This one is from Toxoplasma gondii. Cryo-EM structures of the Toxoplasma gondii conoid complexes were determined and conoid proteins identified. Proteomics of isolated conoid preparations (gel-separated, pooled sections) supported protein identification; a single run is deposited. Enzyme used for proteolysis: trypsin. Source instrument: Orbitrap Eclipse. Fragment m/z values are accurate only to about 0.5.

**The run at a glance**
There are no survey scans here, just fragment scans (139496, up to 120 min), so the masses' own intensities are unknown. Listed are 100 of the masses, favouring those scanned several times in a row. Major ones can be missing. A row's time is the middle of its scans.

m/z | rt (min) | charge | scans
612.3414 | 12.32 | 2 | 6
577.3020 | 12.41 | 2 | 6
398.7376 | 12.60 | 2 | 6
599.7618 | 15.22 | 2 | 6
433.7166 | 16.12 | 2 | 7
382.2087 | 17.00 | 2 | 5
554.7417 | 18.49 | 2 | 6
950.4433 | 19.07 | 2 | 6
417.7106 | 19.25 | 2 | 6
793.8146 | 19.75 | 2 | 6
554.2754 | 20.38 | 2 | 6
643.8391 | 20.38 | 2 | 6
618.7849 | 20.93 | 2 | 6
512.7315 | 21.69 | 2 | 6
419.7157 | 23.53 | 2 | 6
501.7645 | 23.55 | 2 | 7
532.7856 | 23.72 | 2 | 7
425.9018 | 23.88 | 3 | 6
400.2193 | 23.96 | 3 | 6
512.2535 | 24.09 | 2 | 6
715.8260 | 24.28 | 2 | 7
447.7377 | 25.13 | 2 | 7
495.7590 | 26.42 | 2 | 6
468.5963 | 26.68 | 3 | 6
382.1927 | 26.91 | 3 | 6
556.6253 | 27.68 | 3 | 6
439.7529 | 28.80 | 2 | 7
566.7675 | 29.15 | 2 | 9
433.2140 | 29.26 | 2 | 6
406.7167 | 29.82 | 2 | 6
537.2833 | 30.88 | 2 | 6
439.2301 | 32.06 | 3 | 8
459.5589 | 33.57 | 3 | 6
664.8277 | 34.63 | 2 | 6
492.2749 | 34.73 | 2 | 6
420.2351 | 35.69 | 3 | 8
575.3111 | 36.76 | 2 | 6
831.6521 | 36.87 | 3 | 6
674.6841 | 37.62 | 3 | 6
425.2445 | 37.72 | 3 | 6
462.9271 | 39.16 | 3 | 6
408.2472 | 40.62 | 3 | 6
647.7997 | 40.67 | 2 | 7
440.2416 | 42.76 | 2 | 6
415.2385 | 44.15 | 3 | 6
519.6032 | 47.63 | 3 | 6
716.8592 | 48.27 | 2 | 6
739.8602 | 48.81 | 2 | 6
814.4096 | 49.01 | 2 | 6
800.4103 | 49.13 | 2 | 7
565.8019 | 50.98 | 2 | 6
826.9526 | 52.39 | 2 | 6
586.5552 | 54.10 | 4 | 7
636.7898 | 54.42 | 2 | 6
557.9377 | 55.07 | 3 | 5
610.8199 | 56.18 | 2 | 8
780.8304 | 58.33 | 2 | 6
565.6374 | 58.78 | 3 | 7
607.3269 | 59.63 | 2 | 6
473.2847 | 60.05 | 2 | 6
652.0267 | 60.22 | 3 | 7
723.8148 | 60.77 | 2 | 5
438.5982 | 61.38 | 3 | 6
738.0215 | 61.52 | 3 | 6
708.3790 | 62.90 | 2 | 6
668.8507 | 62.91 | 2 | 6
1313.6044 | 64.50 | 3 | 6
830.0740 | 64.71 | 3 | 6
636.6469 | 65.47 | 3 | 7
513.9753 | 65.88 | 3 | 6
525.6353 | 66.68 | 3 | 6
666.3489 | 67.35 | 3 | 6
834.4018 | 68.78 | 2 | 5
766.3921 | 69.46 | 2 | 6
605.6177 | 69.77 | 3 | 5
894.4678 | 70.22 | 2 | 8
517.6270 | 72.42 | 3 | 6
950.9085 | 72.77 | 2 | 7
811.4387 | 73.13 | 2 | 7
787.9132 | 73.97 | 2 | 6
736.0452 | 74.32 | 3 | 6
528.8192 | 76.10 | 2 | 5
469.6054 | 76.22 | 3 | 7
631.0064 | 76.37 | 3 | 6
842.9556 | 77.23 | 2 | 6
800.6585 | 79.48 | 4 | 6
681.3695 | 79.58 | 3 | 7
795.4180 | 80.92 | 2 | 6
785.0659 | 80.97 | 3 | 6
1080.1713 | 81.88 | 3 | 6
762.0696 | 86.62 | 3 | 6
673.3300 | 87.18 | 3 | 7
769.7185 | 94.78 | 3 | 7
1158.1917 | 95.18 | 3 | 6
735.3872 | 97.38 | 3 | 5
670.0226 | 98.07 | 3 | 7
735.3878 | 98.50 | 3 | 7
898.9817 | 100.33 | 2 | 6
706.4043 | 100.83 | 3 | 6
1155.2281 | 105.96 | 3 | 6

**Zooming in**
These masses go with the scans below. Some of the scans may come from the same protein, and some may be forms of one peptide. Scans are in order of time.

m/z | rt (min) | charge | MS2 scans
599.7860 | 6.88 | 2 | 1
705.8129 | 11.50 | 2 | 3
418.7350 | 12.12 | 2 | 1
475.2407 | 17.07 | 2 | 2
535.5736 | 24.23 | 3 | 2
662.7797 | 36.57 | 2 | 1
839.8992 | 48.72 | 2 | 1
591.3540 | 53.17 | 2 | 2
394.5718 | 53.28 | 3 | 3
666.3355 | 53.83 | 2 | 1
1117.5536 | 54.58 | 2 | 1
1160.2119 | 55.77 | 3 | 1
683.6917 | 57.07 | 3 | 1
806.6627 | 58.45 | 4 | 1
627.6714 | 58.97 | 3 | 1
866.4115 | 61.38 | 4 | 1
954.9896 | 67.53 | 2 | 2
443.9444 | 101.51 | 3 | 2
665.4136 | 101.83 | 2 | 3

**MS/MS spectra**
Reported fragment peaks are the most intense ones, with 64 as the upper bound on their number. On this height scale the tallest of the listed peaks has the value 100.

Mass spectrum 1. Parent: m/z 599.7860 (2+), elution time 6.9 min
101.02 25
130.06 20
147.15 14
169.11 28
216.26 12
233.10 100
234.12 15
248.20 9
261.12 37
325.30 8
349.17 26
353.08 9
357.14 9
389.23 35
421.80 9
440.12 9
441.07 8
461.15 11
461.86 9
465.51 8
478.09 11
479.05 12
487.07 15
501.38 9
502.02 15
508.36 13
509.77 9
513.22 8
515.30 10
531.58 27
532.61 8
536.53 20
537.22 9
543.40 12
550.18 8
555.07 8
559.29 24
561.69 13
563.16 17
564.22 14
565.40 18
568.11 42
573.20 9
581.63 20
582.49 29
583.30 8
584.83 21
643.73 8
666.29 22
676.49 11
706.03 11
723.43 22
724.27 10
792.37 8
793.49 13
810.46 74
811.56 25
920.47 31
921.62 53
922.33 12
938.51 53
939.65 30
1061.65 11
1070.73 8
Interpreted peaks:
ion	m/z
y1	147.15
a2	233.10
y2	248.20
b2	261.12
y3	349.17
b3	389.23
b5-H2O	515.30
y5	565.40
y6	666.29
y7	723.43
y7 iso1	724.27
y8	810.46
y8 iso1	811.56
y9	938.51
y9 iso1	939.65
Likeliest peptide: M(ox)LQSGTSETTK (99%)
From: Dense granule protein 14 (GRA14, B5TVE8)

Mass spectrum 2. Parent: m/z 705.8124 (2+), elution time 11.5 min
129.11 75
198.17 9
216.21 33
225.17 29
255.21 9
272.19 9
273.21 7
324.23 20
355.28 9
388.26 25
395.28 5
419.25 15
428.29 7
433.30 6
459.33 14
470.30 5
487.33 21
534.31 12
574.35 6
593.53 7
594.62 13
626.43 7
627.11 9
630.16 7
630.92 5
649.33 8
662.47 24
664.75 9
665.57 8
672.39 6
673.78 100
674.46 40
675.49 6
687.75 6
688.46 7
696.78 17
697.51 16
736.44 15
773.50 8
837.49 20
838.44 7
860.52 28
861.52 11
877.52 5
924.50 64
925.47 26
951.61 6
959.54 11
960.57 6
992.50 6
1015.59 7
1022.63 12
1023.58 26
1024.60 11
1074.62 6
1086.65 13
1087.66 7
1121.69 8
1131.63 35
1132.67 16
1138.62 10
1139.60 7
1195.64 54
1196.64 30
Interpreted peaks:
ion	m/z
b2-H2O	198.17
b2	216.21
b3-H2O or y2-NH3	255.21
y2	272.19
b4	388.26
y3 or y7^2+	419.25
a5	459.33
b5-NH3	470.30
b5	487.33
y4	534.31
b6	574.35
y5	649.33
y12^2+	662.47
b7	675.49
precursor-H2O^2+	696.78
y6	736.44
y7	837.49
y7 iso1	838.44
b9-NH3	860.52
b9-NH3 iso1	861.52
b9	877.52
y8	924.50
y8 iso1	925.47
b10	992.50
y9	1023.58
y9 iso1	1024.60
y10	1138.62
b11	1139.60
y11	1195.64
y11 iso1	1196.64
Likeliest peptide: SKGDVSTSDDM(ox)PR (99%)
From: Dense granule protein 14 (GRA14, B5TVE8)

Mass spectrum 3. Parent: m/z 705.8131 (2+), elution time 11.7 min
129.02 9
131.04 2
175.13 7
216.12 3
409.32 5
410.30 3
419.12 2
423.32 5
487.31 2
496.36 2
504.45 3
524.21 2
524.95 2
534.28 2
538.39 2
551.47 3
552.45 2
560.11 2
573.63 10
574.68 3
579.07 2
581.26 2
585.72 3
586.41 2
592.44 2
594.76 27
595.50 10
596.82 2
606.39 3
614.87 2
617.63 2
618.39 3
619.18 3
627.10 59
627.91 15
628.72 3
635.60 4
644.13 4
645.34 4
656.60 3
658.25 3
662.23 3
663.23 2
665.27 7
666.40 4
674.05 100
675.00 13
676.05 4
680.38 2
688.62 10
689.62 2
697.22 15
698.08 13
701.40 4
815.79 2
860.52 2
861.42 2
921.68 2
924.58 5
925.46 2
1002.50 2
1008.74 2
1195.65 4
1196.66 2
Same precursor as scan 2 and at about the same time. Recurring here: that scan's b2, b5, y4, y8 and y11.
Interpreted peaks:
ion	m/z
y1	175.13
b2	216.12
b5	487.31
y4	534.28
precursor-H2O^2+	697.22
b9-NH3	860.52
y8	924.58
y8 iso1	925.46
y11	1195.65
y11 iso1	1196.66
Likeliest peptide: SKGDVSTSDDM(ox)PR (90%)
From: Dense granule protein 14 (GRA14, B5TVE8)

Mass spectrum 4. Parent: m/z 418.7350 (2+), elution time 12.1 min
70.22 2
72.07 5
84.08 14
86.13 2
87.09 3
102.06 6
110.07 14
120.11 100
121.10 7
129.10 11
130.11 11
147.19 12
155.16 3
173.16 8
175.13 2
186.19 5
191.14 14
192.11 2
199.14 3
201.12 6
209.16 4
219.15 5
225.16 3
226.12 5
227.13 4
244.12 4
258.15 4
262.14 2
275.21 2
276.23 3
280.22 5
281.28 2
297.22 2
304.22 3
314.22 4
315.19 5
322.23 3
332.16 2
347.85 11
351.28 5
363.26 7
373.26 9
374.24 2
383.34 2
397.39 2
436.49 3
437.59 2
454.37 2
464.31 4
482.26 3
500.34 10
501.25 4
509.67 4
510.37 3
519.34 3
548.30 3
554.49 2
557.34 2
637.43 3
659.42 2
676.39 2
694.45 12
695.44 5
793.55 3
Interpreted peaks:
ion	m/z
imm P	70.22
imm L/I	86.13
imm H	110.07
y1-H2O	129.10
y1	147.19
b3-H2O	262.14
y2	276.23
b3	280.22
y6^2+	347.85
b4	351.28
y3	373.26
y3 iso1	374.24
b5	464.31
y5	557.34
y6	694.45
y6 iso1	695.44
Likeliest peptide: AAHALPEK (99%)
From: holo-[acyl-carrier-protein] synthase (TGRH88_040060, A0A7J6K139)

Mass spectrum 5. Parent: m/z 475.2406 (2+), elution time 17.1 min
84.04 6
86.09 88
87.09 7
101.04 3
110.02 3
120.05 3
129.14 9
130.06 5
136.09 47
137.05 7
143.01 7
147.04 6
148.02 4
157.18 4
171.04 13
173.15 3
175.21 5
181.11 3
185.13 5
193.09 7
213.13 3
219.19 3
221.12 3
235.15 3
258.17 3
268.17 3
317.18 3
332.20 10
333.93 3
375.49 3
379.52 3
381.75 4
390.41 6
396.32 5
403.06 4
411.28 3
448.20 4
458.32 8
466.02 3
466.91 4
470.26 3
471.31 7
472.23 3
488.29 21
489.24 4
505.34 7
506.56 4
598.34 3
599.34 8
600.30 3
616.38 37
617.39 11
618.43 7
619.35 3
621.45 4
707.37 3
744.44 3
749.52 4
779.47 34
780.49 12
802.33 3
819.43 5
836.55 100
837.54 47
Interpreted peaks:
ion	m/z
imm Y	136.09
b2	171.04
y2	235.15
y3	332.20
y4-H2O	470.26
y4-NH3	471.31
y4-NH3 iso1	472.23
y4	488.29
y4 iso1	489.24
y5-H2O	598.34
y5-NH3	599.34
y5	616.38
y5 iso1	617.39
b5	618.43
b5 iso1	619.35
y6	779.47
y6 iso1	780.49
y7-NH3	819.43
y7	836.55
y7 iso1	837.54
Likeliest peptide: LGYQRPSE (99%)
From: Dense granule protein 14 (GRA14, B5TVE8)

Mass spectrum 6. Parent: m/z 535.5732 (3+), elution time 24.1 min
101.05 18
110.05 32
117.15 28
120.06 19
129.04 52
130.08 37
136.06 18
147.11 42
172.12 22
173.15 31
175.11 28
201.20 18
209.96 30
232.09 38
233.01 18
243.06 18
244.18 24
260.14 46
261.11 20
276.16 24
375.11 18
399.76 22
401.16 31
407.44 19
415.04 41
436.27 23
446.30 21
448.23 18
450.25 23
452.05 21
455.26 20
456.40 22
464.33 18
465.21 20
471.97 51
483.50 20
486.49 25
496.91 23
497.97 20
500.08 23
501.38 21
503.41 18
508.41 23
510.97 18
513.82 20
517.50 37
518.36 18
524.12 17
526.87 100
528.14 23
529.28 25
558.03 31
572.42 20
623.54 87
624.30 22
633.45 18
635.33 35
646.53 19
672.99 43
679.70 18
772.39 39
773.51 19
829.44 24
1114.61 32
Interpreted peaks: -
Likeliest peptide: no confident match

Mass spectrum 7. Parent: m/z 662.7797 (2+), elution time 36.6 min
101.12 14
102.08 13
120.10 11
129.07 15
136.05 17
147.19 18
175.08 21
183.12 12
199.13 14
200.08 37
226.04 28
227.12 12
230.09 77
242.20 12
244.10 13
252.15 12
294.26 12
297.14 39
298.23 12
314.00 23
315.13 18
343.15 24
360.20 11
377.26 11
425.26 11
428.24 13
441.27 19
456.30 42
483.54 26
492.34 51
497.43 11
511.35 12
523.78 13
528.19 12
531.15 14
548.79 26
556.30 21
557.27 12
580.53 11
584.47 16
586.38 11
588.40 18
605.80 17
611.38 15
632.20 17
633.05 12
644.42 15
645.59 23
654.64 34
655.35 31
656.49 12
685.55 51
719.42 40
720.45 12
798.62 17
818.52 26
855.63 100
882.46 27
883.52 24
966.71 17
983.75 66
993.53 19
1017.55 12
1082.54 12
Interpreted peaks:
ion	m/z
imm F	120.10
imm Y	136.05
y1	147.19
b2	244.10
y2	294.26
b3-H2O	297.14
y5^2+	360.20
b4-H2O	425.26
y3	441.27
y4	556.30
b5-H2O	588.40
precursor-NH3^2+	654.64
y5	719.42
y5 iso1	720.45
y6	882.46
Likeliest peptide: ENAQYYDFM(ox)K (99%)
From: Uncharacterized protein (TGME49_266470, S8EZ40)

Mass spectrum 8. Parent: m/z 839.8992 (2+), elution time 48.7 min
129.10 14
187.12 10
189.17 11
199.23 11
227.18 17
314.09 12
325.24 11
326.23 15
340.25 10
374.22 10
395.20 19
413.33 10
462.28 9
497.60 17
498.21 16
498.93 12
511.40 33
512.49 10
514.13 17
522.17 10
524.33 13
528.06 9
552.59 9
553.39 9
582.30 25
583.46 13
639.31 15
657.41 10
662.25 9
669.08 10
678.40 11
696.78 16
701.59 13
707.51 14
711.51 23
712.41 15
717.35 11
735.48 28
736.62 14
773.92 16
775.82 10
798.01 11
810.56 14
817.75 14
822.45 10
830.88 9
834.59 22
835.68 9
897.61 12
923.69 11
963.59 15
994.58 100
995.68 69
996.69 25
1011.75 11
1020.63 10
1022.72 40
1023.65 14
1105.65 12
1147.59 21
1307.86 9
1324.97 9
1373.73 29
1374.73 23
Interpreted peaks:
ion	m/z
y2	189.17
a2	199.23
b2	227.18
b4-H2O	395.20
b4	413.33
y5 or a5	514.13
b5-H2O	524.33
b6-H2O	639.31
b6	657.41
precursor-H2O^2+	830.88
b9-H2O	963.59
y10	1022.72
y10 iso1	1023.65
b11-H2O	1147.59
b13-H2O	1373.73
b13-H2O iso1	1374.73
Likeliest peptide: EPADEDPRAPSPEVAV (90%)
From: Transporter, major facilitator family protein (TGME49_320020, A0A125YJT1)

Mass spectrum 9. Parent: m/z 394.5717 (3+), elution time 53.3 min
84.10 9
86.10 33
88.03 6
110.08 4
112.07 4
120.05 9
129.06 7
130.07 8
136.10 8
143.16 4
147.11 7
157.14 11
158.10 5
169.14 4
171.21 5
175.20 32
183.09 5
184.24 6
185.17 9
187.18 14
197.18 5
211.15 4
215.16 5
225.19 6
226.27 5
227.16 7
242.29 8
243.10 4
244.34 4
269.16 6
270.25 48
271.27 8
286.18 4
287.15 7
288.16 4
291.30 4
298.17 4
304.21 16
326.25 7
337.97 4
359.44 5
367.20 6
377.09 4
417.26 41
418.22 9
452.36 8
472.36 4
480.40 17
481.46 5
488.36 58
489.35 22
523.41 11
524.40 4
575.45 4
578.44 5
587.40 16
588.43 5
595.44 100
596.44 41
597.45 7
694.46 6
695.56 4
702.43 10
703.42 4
Interpreted peaks:
ion	m/z
imm L/I	86.10
y1-H2O	157.14
y1	175.20
a2	242.29
b2	270.25
y2-H2O	286.18
y2-NH3	287.15
y2	304.21
b3	367.20
y3	417.26
y3 iso1	418.22
a4	452.36
b4	480.40
b4 iso1	481.46
y4	488.36
y4 iso1	489.35
y5	587.40
y5 iso1	588.43
b5	595.44
b5 iso1	596.44
b6	694.46
y6	702.43
y6 iso1	703.42
Likeliest peptide: RLPLDVALER (99%)
From: Dense granule protein 14 (GRA14, B5TVE8)

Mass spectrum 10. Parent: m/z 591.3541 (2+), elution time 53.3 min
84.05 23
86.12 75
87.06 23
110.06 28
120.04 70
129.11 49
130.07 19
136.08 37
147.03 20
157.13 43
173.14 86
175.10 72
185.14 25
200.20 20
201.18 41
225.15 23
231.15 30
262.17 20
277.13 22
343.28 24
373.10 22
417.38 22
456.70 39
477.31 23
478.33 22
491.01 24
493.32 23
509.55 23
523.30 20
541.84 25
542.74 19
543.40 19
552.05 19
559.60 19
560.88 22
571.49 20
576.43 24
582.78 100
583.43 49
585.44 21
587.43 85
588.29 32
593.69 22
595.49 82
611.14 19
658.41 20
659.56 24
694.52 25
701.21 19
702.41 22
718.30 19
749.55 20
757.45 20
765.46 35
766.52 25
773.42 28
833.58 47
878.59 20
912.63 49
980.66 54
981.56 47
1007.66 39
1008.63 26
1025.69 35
Same neutral mass as scan 9, at another charge and at about the same time. Shared peaks include scan 9's b5, b6, y1, y3, y5 and y6.
Interpreted peaks:
ion	m/z
imm L/I	86.12
a1	129.11
y1-H2O	157.13
y1	175.10
y3	417.38
y8^2+	456.70
precursor-H2O^2+	582.78
y5	587.43
y5 iso1	588.29
b5	595.49
b6	694.52
y6	702.41
b7	765.46
b8	878.59
y8	912.63
b9	1007.66
y9	1025.69
Likeliest peptide: RLPLDVALER (99%)
From: Dense granule protein 14 (GRA14, B5TVE8)

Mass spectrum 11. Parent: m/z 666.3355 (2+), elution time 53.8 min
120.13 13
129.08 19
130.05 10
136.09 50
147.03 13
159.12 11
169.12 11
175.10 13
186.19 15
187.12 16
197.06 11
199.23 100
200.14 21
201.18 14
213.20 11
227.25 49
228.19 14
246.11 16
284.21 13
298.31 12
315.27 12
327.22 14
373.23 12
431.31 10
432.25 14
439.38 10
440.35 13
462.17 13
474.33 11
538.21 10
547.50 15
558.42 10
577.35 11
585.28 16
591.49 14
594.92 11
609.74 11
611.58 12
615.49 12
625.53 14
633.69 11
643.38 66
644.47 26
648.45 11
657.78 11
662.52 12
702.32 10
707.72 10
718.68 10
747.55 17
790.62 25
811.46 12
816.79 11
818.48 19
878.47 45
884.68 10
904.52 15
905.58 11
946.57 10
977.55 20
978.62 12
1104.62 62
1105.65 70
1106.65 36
Interpreted peaks:
ion	m/z
y1	175.10
a2	199.23
b2	227.25
y2	246.11
b3	284.21
y4	474.33
y7	878.47
y8	977.55
y8 iso1	978.62
y10	1105.65
y10 iso1	1106.65
Likeliest peptide: LLGAVC(cam)EDIDAR (99%)
From: PCI domain-containing protein (TGME49_207770, A0A125YQR0)

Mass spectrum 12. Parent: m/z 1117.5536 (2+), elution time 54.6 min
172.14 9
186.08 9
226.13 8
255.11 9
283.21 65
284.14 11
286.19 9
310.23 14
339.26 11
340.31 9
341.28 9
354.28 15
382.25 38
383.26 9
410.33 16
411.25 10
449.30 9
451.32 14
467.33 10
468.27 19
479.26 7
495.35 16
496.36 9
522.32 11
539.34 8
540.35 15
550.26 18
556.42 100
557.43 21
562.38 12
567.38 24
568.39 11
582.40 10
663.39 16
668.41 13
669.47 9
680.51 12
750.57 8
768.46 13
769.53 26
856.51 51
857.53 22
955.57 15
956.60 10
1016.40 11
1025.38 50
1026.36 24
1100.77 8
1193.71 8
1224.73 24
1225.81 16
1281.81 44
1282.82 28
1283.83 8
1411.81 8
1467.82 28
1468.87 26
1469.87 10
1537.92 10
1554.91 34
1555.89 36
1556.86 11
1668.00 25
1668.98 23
Interpreted peaks:
ion	m/z
b2	186.08
a3	255.11
b3	283.21
y2	310.23
b4	340.31
b5-NH3	451.32
b5	468.27
y4-H2O	522.32
a6	539.34
y4	540.35
b6	567.38
b6 iso1	568.39
b7-NH3	663.39
y5	668.41
b7	680.51
b8-NH3	750.57
y6	769.53
y7	856.51
y7 iso1	857.53
y8	955.57
y8 iso1	956.60
y20^2+	1025.38
y11	1224.73
y11 iso1	1225.81
y12	1281.81
y12 iso1	1282.82
y14	1467.82
y14 iso1	1468.87
y15	1554.91
y15 iso1	1555.89
y16	1668.00
y16 iso1	1668.98
Likeliest peptide: ANPGQVLSGEGPTAVSTQETYK (99%)
From: holo-[acyl-carrier-protein] synthase (TGRH88_040060, A0A7J6K139)

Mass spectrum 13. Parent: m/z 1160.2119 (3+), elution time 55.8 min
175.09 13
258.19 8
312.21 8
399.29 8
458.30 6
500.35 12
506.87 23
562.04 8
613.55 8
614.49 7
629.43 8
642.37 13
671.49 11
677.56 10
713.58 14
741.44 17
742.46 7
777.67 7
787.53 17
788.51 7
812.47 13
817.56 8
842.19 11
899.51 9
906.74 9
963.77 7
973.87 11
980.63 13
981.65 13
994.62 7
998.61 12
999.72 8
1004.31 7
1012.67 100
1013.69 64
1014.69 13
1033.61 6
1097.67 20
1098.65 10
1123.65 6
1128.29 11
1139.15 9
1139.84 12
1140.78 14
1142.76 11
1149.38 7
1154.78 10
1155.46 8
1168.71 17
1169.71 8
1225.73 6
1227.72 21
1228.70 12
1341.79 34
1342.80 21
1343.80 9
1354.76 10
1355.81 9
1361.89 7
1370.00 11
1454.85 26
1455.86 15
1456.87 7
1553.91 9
Interpreted peaks:
ion	m/z
y2	312.21
y3	399.29
y8^2+	458.30
y4	500.35
y9^2+	506.87
b12^2+	613.55
y5	629.43
b5	642.37
y12^2+	671.49
b14^2+	713.58
b6	741.44
b6 iso1	742.46
y7	787.53
y7 iso1	788.51
b7	812.47
b16^2+	842.19
b8	899.51
b17^2+	906.74
b9-H2O	980.63
y9-H2O	994.62
b9	998.61
b9 iso1	999.72
b19-H2O^2+	1004.31
y9	1012.67
y9 iso1	1013.69
b10	1097.67
b10 iso1	1098.65
y10-NH3	1123.65
y10 or a11	1140.78
b11	1168.71
b11 iso1	1169.71
b12	1225.73
y11	1227.72
y11 iso1	1228.70
y12	1341.79
y12 iso1	1342.80
b13	1354.76
b13 iso1	1355.81
y26^2+	1370.00
y13	1454.85
y13 iso1	1455.86
y14 or b15	1553.91
Likeliest peptide: IM(ox)EDHVASVVAGEAQEENVINSQPQGTETSHR (99%)
From: Dense granule protein 14 (GRA14, B5TVE8)

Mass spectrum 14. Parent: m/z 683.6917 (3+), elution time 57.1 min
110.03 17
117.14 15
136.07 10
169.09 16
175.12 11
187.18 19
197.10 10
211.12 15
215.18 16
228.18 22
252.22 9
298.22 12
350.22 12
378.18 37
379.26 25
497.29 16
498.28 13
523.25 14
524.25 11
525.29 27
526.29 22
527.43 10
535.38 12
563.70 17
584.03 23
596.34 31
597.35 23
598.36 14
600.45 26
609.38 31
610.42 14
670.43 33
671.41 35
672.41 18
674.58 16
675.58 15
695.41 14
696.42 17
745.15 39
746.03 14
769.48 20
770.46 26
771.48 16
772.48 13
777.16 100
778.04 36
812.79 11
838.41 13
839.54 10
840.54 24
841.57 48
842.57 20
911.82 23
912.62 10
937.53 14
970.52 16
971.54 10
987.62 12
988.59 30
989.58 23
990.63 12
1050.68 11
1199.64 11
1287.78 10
Interpreted peaks:
ion	m/z
imm H	110.03
imm Y	136.07
y1	175.12
b2-NH3	211.12
b2	228.18
b5	497.29
y5	609.38
y5 iso1	610.42
b15^2+	769.48
y14^2+	777.16
y15^2+ or b16^2+	812.79
y17^2+	911.82
y11	1287.78
Likeliest peptide: VQPTAPPAPASM(ox)LYPSLHR (90%)
From: Dense granule protein 14 (GRA14, B5TVE8)

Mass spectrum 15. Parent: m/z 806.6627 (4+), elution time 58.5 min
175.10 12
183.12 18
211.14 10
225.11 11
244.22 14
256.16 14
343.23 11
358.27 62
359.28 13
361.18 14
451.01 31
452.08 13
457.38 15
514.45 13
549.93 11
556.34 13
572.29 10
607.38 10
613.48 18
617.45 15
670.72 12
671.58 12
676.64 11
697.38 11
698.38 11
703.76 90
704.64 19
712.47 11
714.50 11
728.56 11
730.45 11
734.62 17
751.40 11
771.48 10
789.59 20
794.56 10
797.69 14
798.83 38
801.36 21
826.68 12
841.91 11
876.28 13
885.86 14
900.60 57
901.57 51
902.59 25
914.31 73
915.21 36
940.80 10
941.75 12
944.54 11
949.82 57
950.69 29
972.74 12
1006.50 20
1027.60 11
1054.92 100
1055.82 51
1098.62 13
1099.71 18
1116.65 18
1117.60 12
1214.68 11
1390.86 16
Interpreted peaks:
ion	m/z
b2	175.10
y2-NH3	244.22
b3-H2O	256.16
b4-H2O	343.23
y3	358.27
y3 iso1	359.28
b4	361.18
y4	457.38
y5	556.34
b6	572.29
y6	613.48
y22^3+	703.76
b8-H2O	712.47
y7	728.56
b8	730.45
y15^2+	734.62
b17^2+	771.48
y16^2+	798.83
y17^2+	841.91
y18^2+	885.86
y19^2+	914.31
b10	944.54
y20^2+	949.82
y21^2+	1006.50
b11-H2O	1027.60
y22^2+	1054.92
b12-H2O	1098.62
b12	1116.65
b12 iso1	1117.60
Likeliest peptide: SSVSPNSAVDTAPLAGSSQGSRPATAVDGVVPNK (99%)
From: Transporter, major facilitator family protein (TGME49_320020, A0A125YJT1)

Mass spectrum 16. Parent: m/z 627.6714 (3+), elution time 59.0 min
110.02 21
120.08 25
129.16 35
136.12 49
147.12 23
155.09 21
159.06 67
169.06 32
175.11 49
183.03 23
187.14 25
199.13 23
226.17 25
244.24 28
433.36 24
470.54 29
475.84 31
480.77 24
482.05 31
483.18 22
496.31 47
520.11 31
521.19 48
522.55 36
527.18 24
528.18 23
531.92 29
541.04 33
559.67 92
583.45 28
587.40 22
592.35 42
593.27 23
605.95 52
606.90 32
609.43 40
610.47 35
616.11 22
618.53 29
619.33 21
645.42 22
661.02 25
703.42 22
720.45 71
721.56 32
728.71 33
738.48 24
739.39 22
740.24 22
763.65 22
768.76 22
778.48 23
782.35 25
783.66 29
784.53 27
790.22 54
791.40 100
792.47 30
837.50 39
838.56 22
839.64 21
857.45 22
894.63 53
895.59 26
Interpreted peaks:
ion	m/z
imm H	110.02
imm F	120.08
y1	175.11
b10^2+	496.31
y4	521.19
y5	592.35
b13^2+	645.42
y6-NH3	703.42
y6	720.45
y6 iso1	721.56
b7	738.48
b16^2+	790.22
y7	791.40
y7 iso1	792.47
b8	837.50
b8 iso1	838.56
b9	894.63
b9 iso1	895.59
Likeliest peptide: LHETSLGVGPVAQAAFQR (99%)
From: PCI domain-containing protein (TGME49_207770, A0A125YQR0)

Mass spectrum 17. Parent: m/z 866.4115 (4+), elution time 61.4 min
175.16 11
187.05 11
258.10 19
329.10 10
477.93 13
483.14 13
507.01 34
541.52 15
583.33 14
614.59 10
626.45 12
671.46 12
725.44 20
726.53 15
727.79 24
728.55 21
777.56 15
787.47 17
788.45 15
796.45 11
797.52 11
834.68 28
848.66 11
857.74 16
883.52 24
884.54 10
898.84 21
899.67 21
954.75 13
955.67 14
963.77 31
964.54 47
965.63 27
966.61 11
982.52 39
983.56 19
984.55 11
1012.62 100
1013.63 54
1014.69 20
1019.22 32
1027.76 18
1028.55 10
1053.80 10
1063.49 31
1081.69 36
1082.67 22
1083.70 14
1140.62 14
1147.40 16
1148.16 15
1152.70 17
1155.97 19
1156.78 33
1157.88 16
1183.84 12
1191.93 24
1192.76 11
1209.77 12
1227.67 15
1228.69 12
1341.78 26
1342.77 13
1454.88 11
Compared with scan 13, the neutral mass is about 16.00 Da lighter. The peaks in common include that scan's y7, y9, y9^2+, y11, y12, y12^2+ and y13. Shifted by that mass: scan 13's b5 to 626.45, b6 to 725.44, b7 to 796.45, b8 to 883.52, b9 to 982.52.
Interpreted peaks:
ion	m/z
y1	175.16
y9^2+	507.01
b10^2+	541.52
y11^2+	614.59
b5	626.45
y12^2+	671.46
b6	725.44
y14^2+	777.56
y7	787.47
b7	796.45
b8	883.52
b8 iso1	884.54
b17^2+ or y16^2+	898.84
b18^2+	955.67
y17^2+	963.77
b9-H2O	964.54
b9-H2O iso1	965.63
b9	982.52
b9 iso1	983.56
y9	1012.62
y9 iso1	1013.63
y18^2+	1027.76
y19^2+	1063.49
b10	1081.69
b10 iso1	1082.67
y10	1140.62
b11	1152.70
y22^2+	1191.93
b12	1209.77
y11	1227.67
y11 iso1	1228.69
y12	1341.78
y12 iso1	1342.77
y13	1454.88
Likeliest peptide: IMEDHVASVVAGEAQEENVINSQPQGTETSHR (99%)
From: Dense granule protein 14 (GRA14, B5TVE8)

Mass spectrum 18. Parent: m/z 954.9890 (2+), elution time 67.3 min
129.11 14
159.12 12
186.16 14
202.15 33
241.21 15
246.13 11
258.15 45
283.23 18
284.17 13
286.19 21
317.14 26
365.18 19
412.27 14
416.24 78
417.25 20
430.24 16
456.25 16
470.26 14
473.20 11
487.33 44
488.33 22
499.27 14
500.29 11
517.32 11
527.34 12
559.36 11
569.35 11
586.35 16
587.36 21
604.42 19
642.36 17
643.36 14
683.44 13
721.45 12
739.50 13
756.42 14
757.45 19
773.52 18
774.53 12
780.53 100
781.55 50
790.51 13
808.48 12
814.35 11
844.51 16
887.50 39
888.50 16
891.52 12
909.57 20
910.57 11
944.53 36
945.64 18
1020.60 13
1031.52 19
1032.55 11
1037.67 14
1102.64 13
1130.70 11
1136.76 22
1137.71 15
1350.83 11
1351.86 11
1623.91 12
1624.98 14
Interpreted peaks:
ion	m/z
a2	258.15
b2	286.19
b4-H2O	412.27
y4	416.24
y4 iso1	417.25
b4	430.24
y5-NH3	470.26
y5	487.33
b5	559.36
y6	586.35
b6-H2O	642.36
y7	683.44
b7	773.52
y8	780.53
y8 iso1	781.55
a8	844.51
y9-H2O	891.52
y9	909.57
y9 iso1	910.57
y10-NH3	1020.60
y10	1037.67
y11	1136.76
y11 iso1	1137.71
y13	1350.83
y13 iso1	1351.86
y16	1623.91
y16 iso1	1624.98
Likeliest peptide: WVSGETLVQEPPVAPGKD (99%)
From: holo-[acyl-carrier-protein] synthase (TGRH88_040060, A0A7J6K139)

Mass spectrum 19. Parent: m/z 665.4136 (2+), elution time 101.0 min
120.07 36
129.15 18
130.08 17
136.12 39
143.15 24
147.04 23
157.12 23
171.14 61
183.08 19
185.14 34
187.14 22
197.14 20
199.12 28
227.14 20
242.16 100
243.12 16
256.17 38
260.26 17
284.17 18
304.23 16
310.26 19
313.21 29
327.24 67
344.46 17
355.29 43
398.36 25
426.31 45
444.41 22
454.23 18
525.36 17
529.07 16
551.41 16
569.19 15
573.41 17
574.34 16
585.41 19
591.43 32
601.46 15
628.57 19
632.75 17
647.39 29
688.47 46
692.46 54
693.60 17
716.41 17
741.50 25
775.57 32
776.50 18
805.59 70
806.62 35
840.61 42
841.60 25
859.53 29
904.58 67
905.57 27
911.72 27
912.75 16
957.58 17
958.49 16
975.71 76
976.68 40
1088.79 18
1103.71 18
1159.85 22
Interpreted peaks:
ion	m/z
y1-H2O	129.15
a2	143.15
y1	147.04
b2	171.14
b3	242.16
y2	260.26
a4	327.24
b4	355.29
a5	398.36
b5	426.31
y4	444.41
b6	525.36
y5-H2O	573.41
y5	591.43
y6	692.46
y6 iso1	693.60
y7	805.59
y7 iso1	806.62
y8	904.58
y8 iso1	905.57
b10	957.58
y9	975.71
y9 iso1	976.68
y10	1088.79
y11	1159.85
Likeliest peptide: VAALAVLTM(ox)ALLK (99%)
From: Dense granule protein 14 (GRA14, B5TVE8)

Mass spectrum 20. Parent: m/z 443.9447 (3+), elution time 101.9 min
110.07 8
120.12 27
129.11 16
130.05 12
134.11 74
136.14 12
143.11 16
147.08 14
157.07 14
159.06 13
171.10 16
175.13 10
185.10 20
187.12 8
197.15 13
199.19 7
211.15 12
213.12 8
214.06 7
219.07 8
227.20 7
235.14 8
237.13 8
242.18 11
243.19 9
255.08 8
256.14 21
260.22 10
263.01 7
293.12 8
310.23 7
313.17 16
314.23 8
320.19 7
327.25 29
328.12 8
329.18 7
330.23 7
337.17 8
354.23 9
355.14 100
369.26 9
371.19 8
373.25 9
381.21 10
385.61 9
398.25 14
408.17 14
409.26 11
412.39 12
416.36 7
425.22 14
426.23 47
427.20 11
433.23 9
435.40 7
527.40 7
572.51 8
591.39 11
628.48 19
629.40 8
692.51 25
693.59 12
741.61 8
Same neutral mass as scan 19, in a different charge state. Shared peaks include that scan's b2, b4, b5, y1, y2, y5 and y6.
Interpreted peaks:
ion	m/z
y1-H2O	129.11
a2	143.11
y1	147.08
b2	171.10
y3^2+	187.12
b3 or y2-H2O	242.18
y2	260.22
a4	327.25
b4-H2O	337.17
b4	355.14
y3	373.25
a5	398.25
b5	426.23
b5 iso1	427.20
y5	591.39
y6	692.51
y6 iso1	693.59
Likeliest peptide: VAALAVLTM(ox)ALLK (99%)
From: Dense granule protein 14 (GRA14, B5TVE8)

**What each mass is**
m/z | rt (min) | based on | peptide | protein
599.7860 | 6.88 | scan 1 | M(ox)LQSGTSETTK | GRA14
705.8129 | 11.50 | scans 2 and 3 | SKGDVSTSDDM(ox)PR | GRA14
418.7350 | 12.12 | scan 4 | AAHALPEK | holo-[acyl-carrier-protein] synthase (A0A7J6K139)
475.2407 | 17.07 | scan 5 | LGYQRPSE | GRA14
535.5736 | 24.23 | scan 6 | not assigned | -
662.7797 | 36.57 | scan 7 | ENAQYYDFM(ox)K | Uncharacterized protein (S8EZ40)
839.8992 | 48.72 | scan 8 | EPADEDPRAPSPEVAV | Transporter, major facilitator family protein (A0A125YJT1)
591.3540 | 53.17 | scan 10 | RLPLDVALER | GRA14
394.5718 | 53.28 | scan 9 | RLPLDVALER | GRA14
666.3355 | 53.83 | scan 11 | LLGAVC(cam)EDIDAR | PCI domain-containing protein (A0A125YQR0)
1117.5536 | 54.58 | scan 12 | ANPGQVLSGEGPTAVSTQETYK | holo-[acyl-carrier-protein] synthase (A0A7J6K139)
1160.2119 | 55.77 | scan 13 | IM(ox)EDHVASVVAGEAQEENVINSQPQGTETSHR | GRA14
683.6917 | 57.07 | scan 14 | VQPTAPPAPASM(ox)LYPSLHR | GRA14
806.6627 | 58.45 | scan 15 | SSVSPNSAVDTAPLAGSSQGSRPATAVDGVVPNK | Transporter, major facilitator family protein (A0A125YJT1)
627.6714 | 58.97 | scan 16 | LHETSLGVGPVAQAAFQR | PCI domain-containing protein (A0A125YQR0)
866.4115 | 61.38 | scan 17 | IMEDHVASVVAGEAQEENVINSQPQGTETSHR | GRA14
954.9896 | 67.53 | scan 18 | WVSGETLVQEPPVAPGKD | holo-[acyl-carrier-protein] synthase (A0A7J6K139)
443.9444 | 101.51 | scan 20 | VAALAVLTM(ox)ALLK | GRA14
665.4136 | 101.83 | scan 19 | VAALAVLTM(ox)ALLK | GRA14

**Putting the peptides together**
- Scans 1, 2, 3, 5, 9, 10, 13, 14, 17, 19 and 20: 7 peptides of Dense granule protein 14 (GRA14, B5TVE8). These scans cover residues 90-99, 232-263, 272-282, 293-305, 337-349 and 382-408 of its 408 residues.
- Scans 4, 12 and 18: 3 peptides of holo-[acyl-carrier-protein] synthase (TGRH88_040060, A0A7J6K139). These scans cover residues 115-122, 284-305 and 420-437 of its 437 residues.
- Scans 8 and 15: 2 peptides of Transporter, major facilitator family protein (TGME49_320020, A0A125YJT1). These scans cover residues 23-56 and 573-588 of its 588 residues.
- Scans 11 and 16: 2 peptides of PCI domain-containing protein (TGME49_207770, A0A125YQR0). These scans cover residues 140-151 and 233-250 of its 511 residues.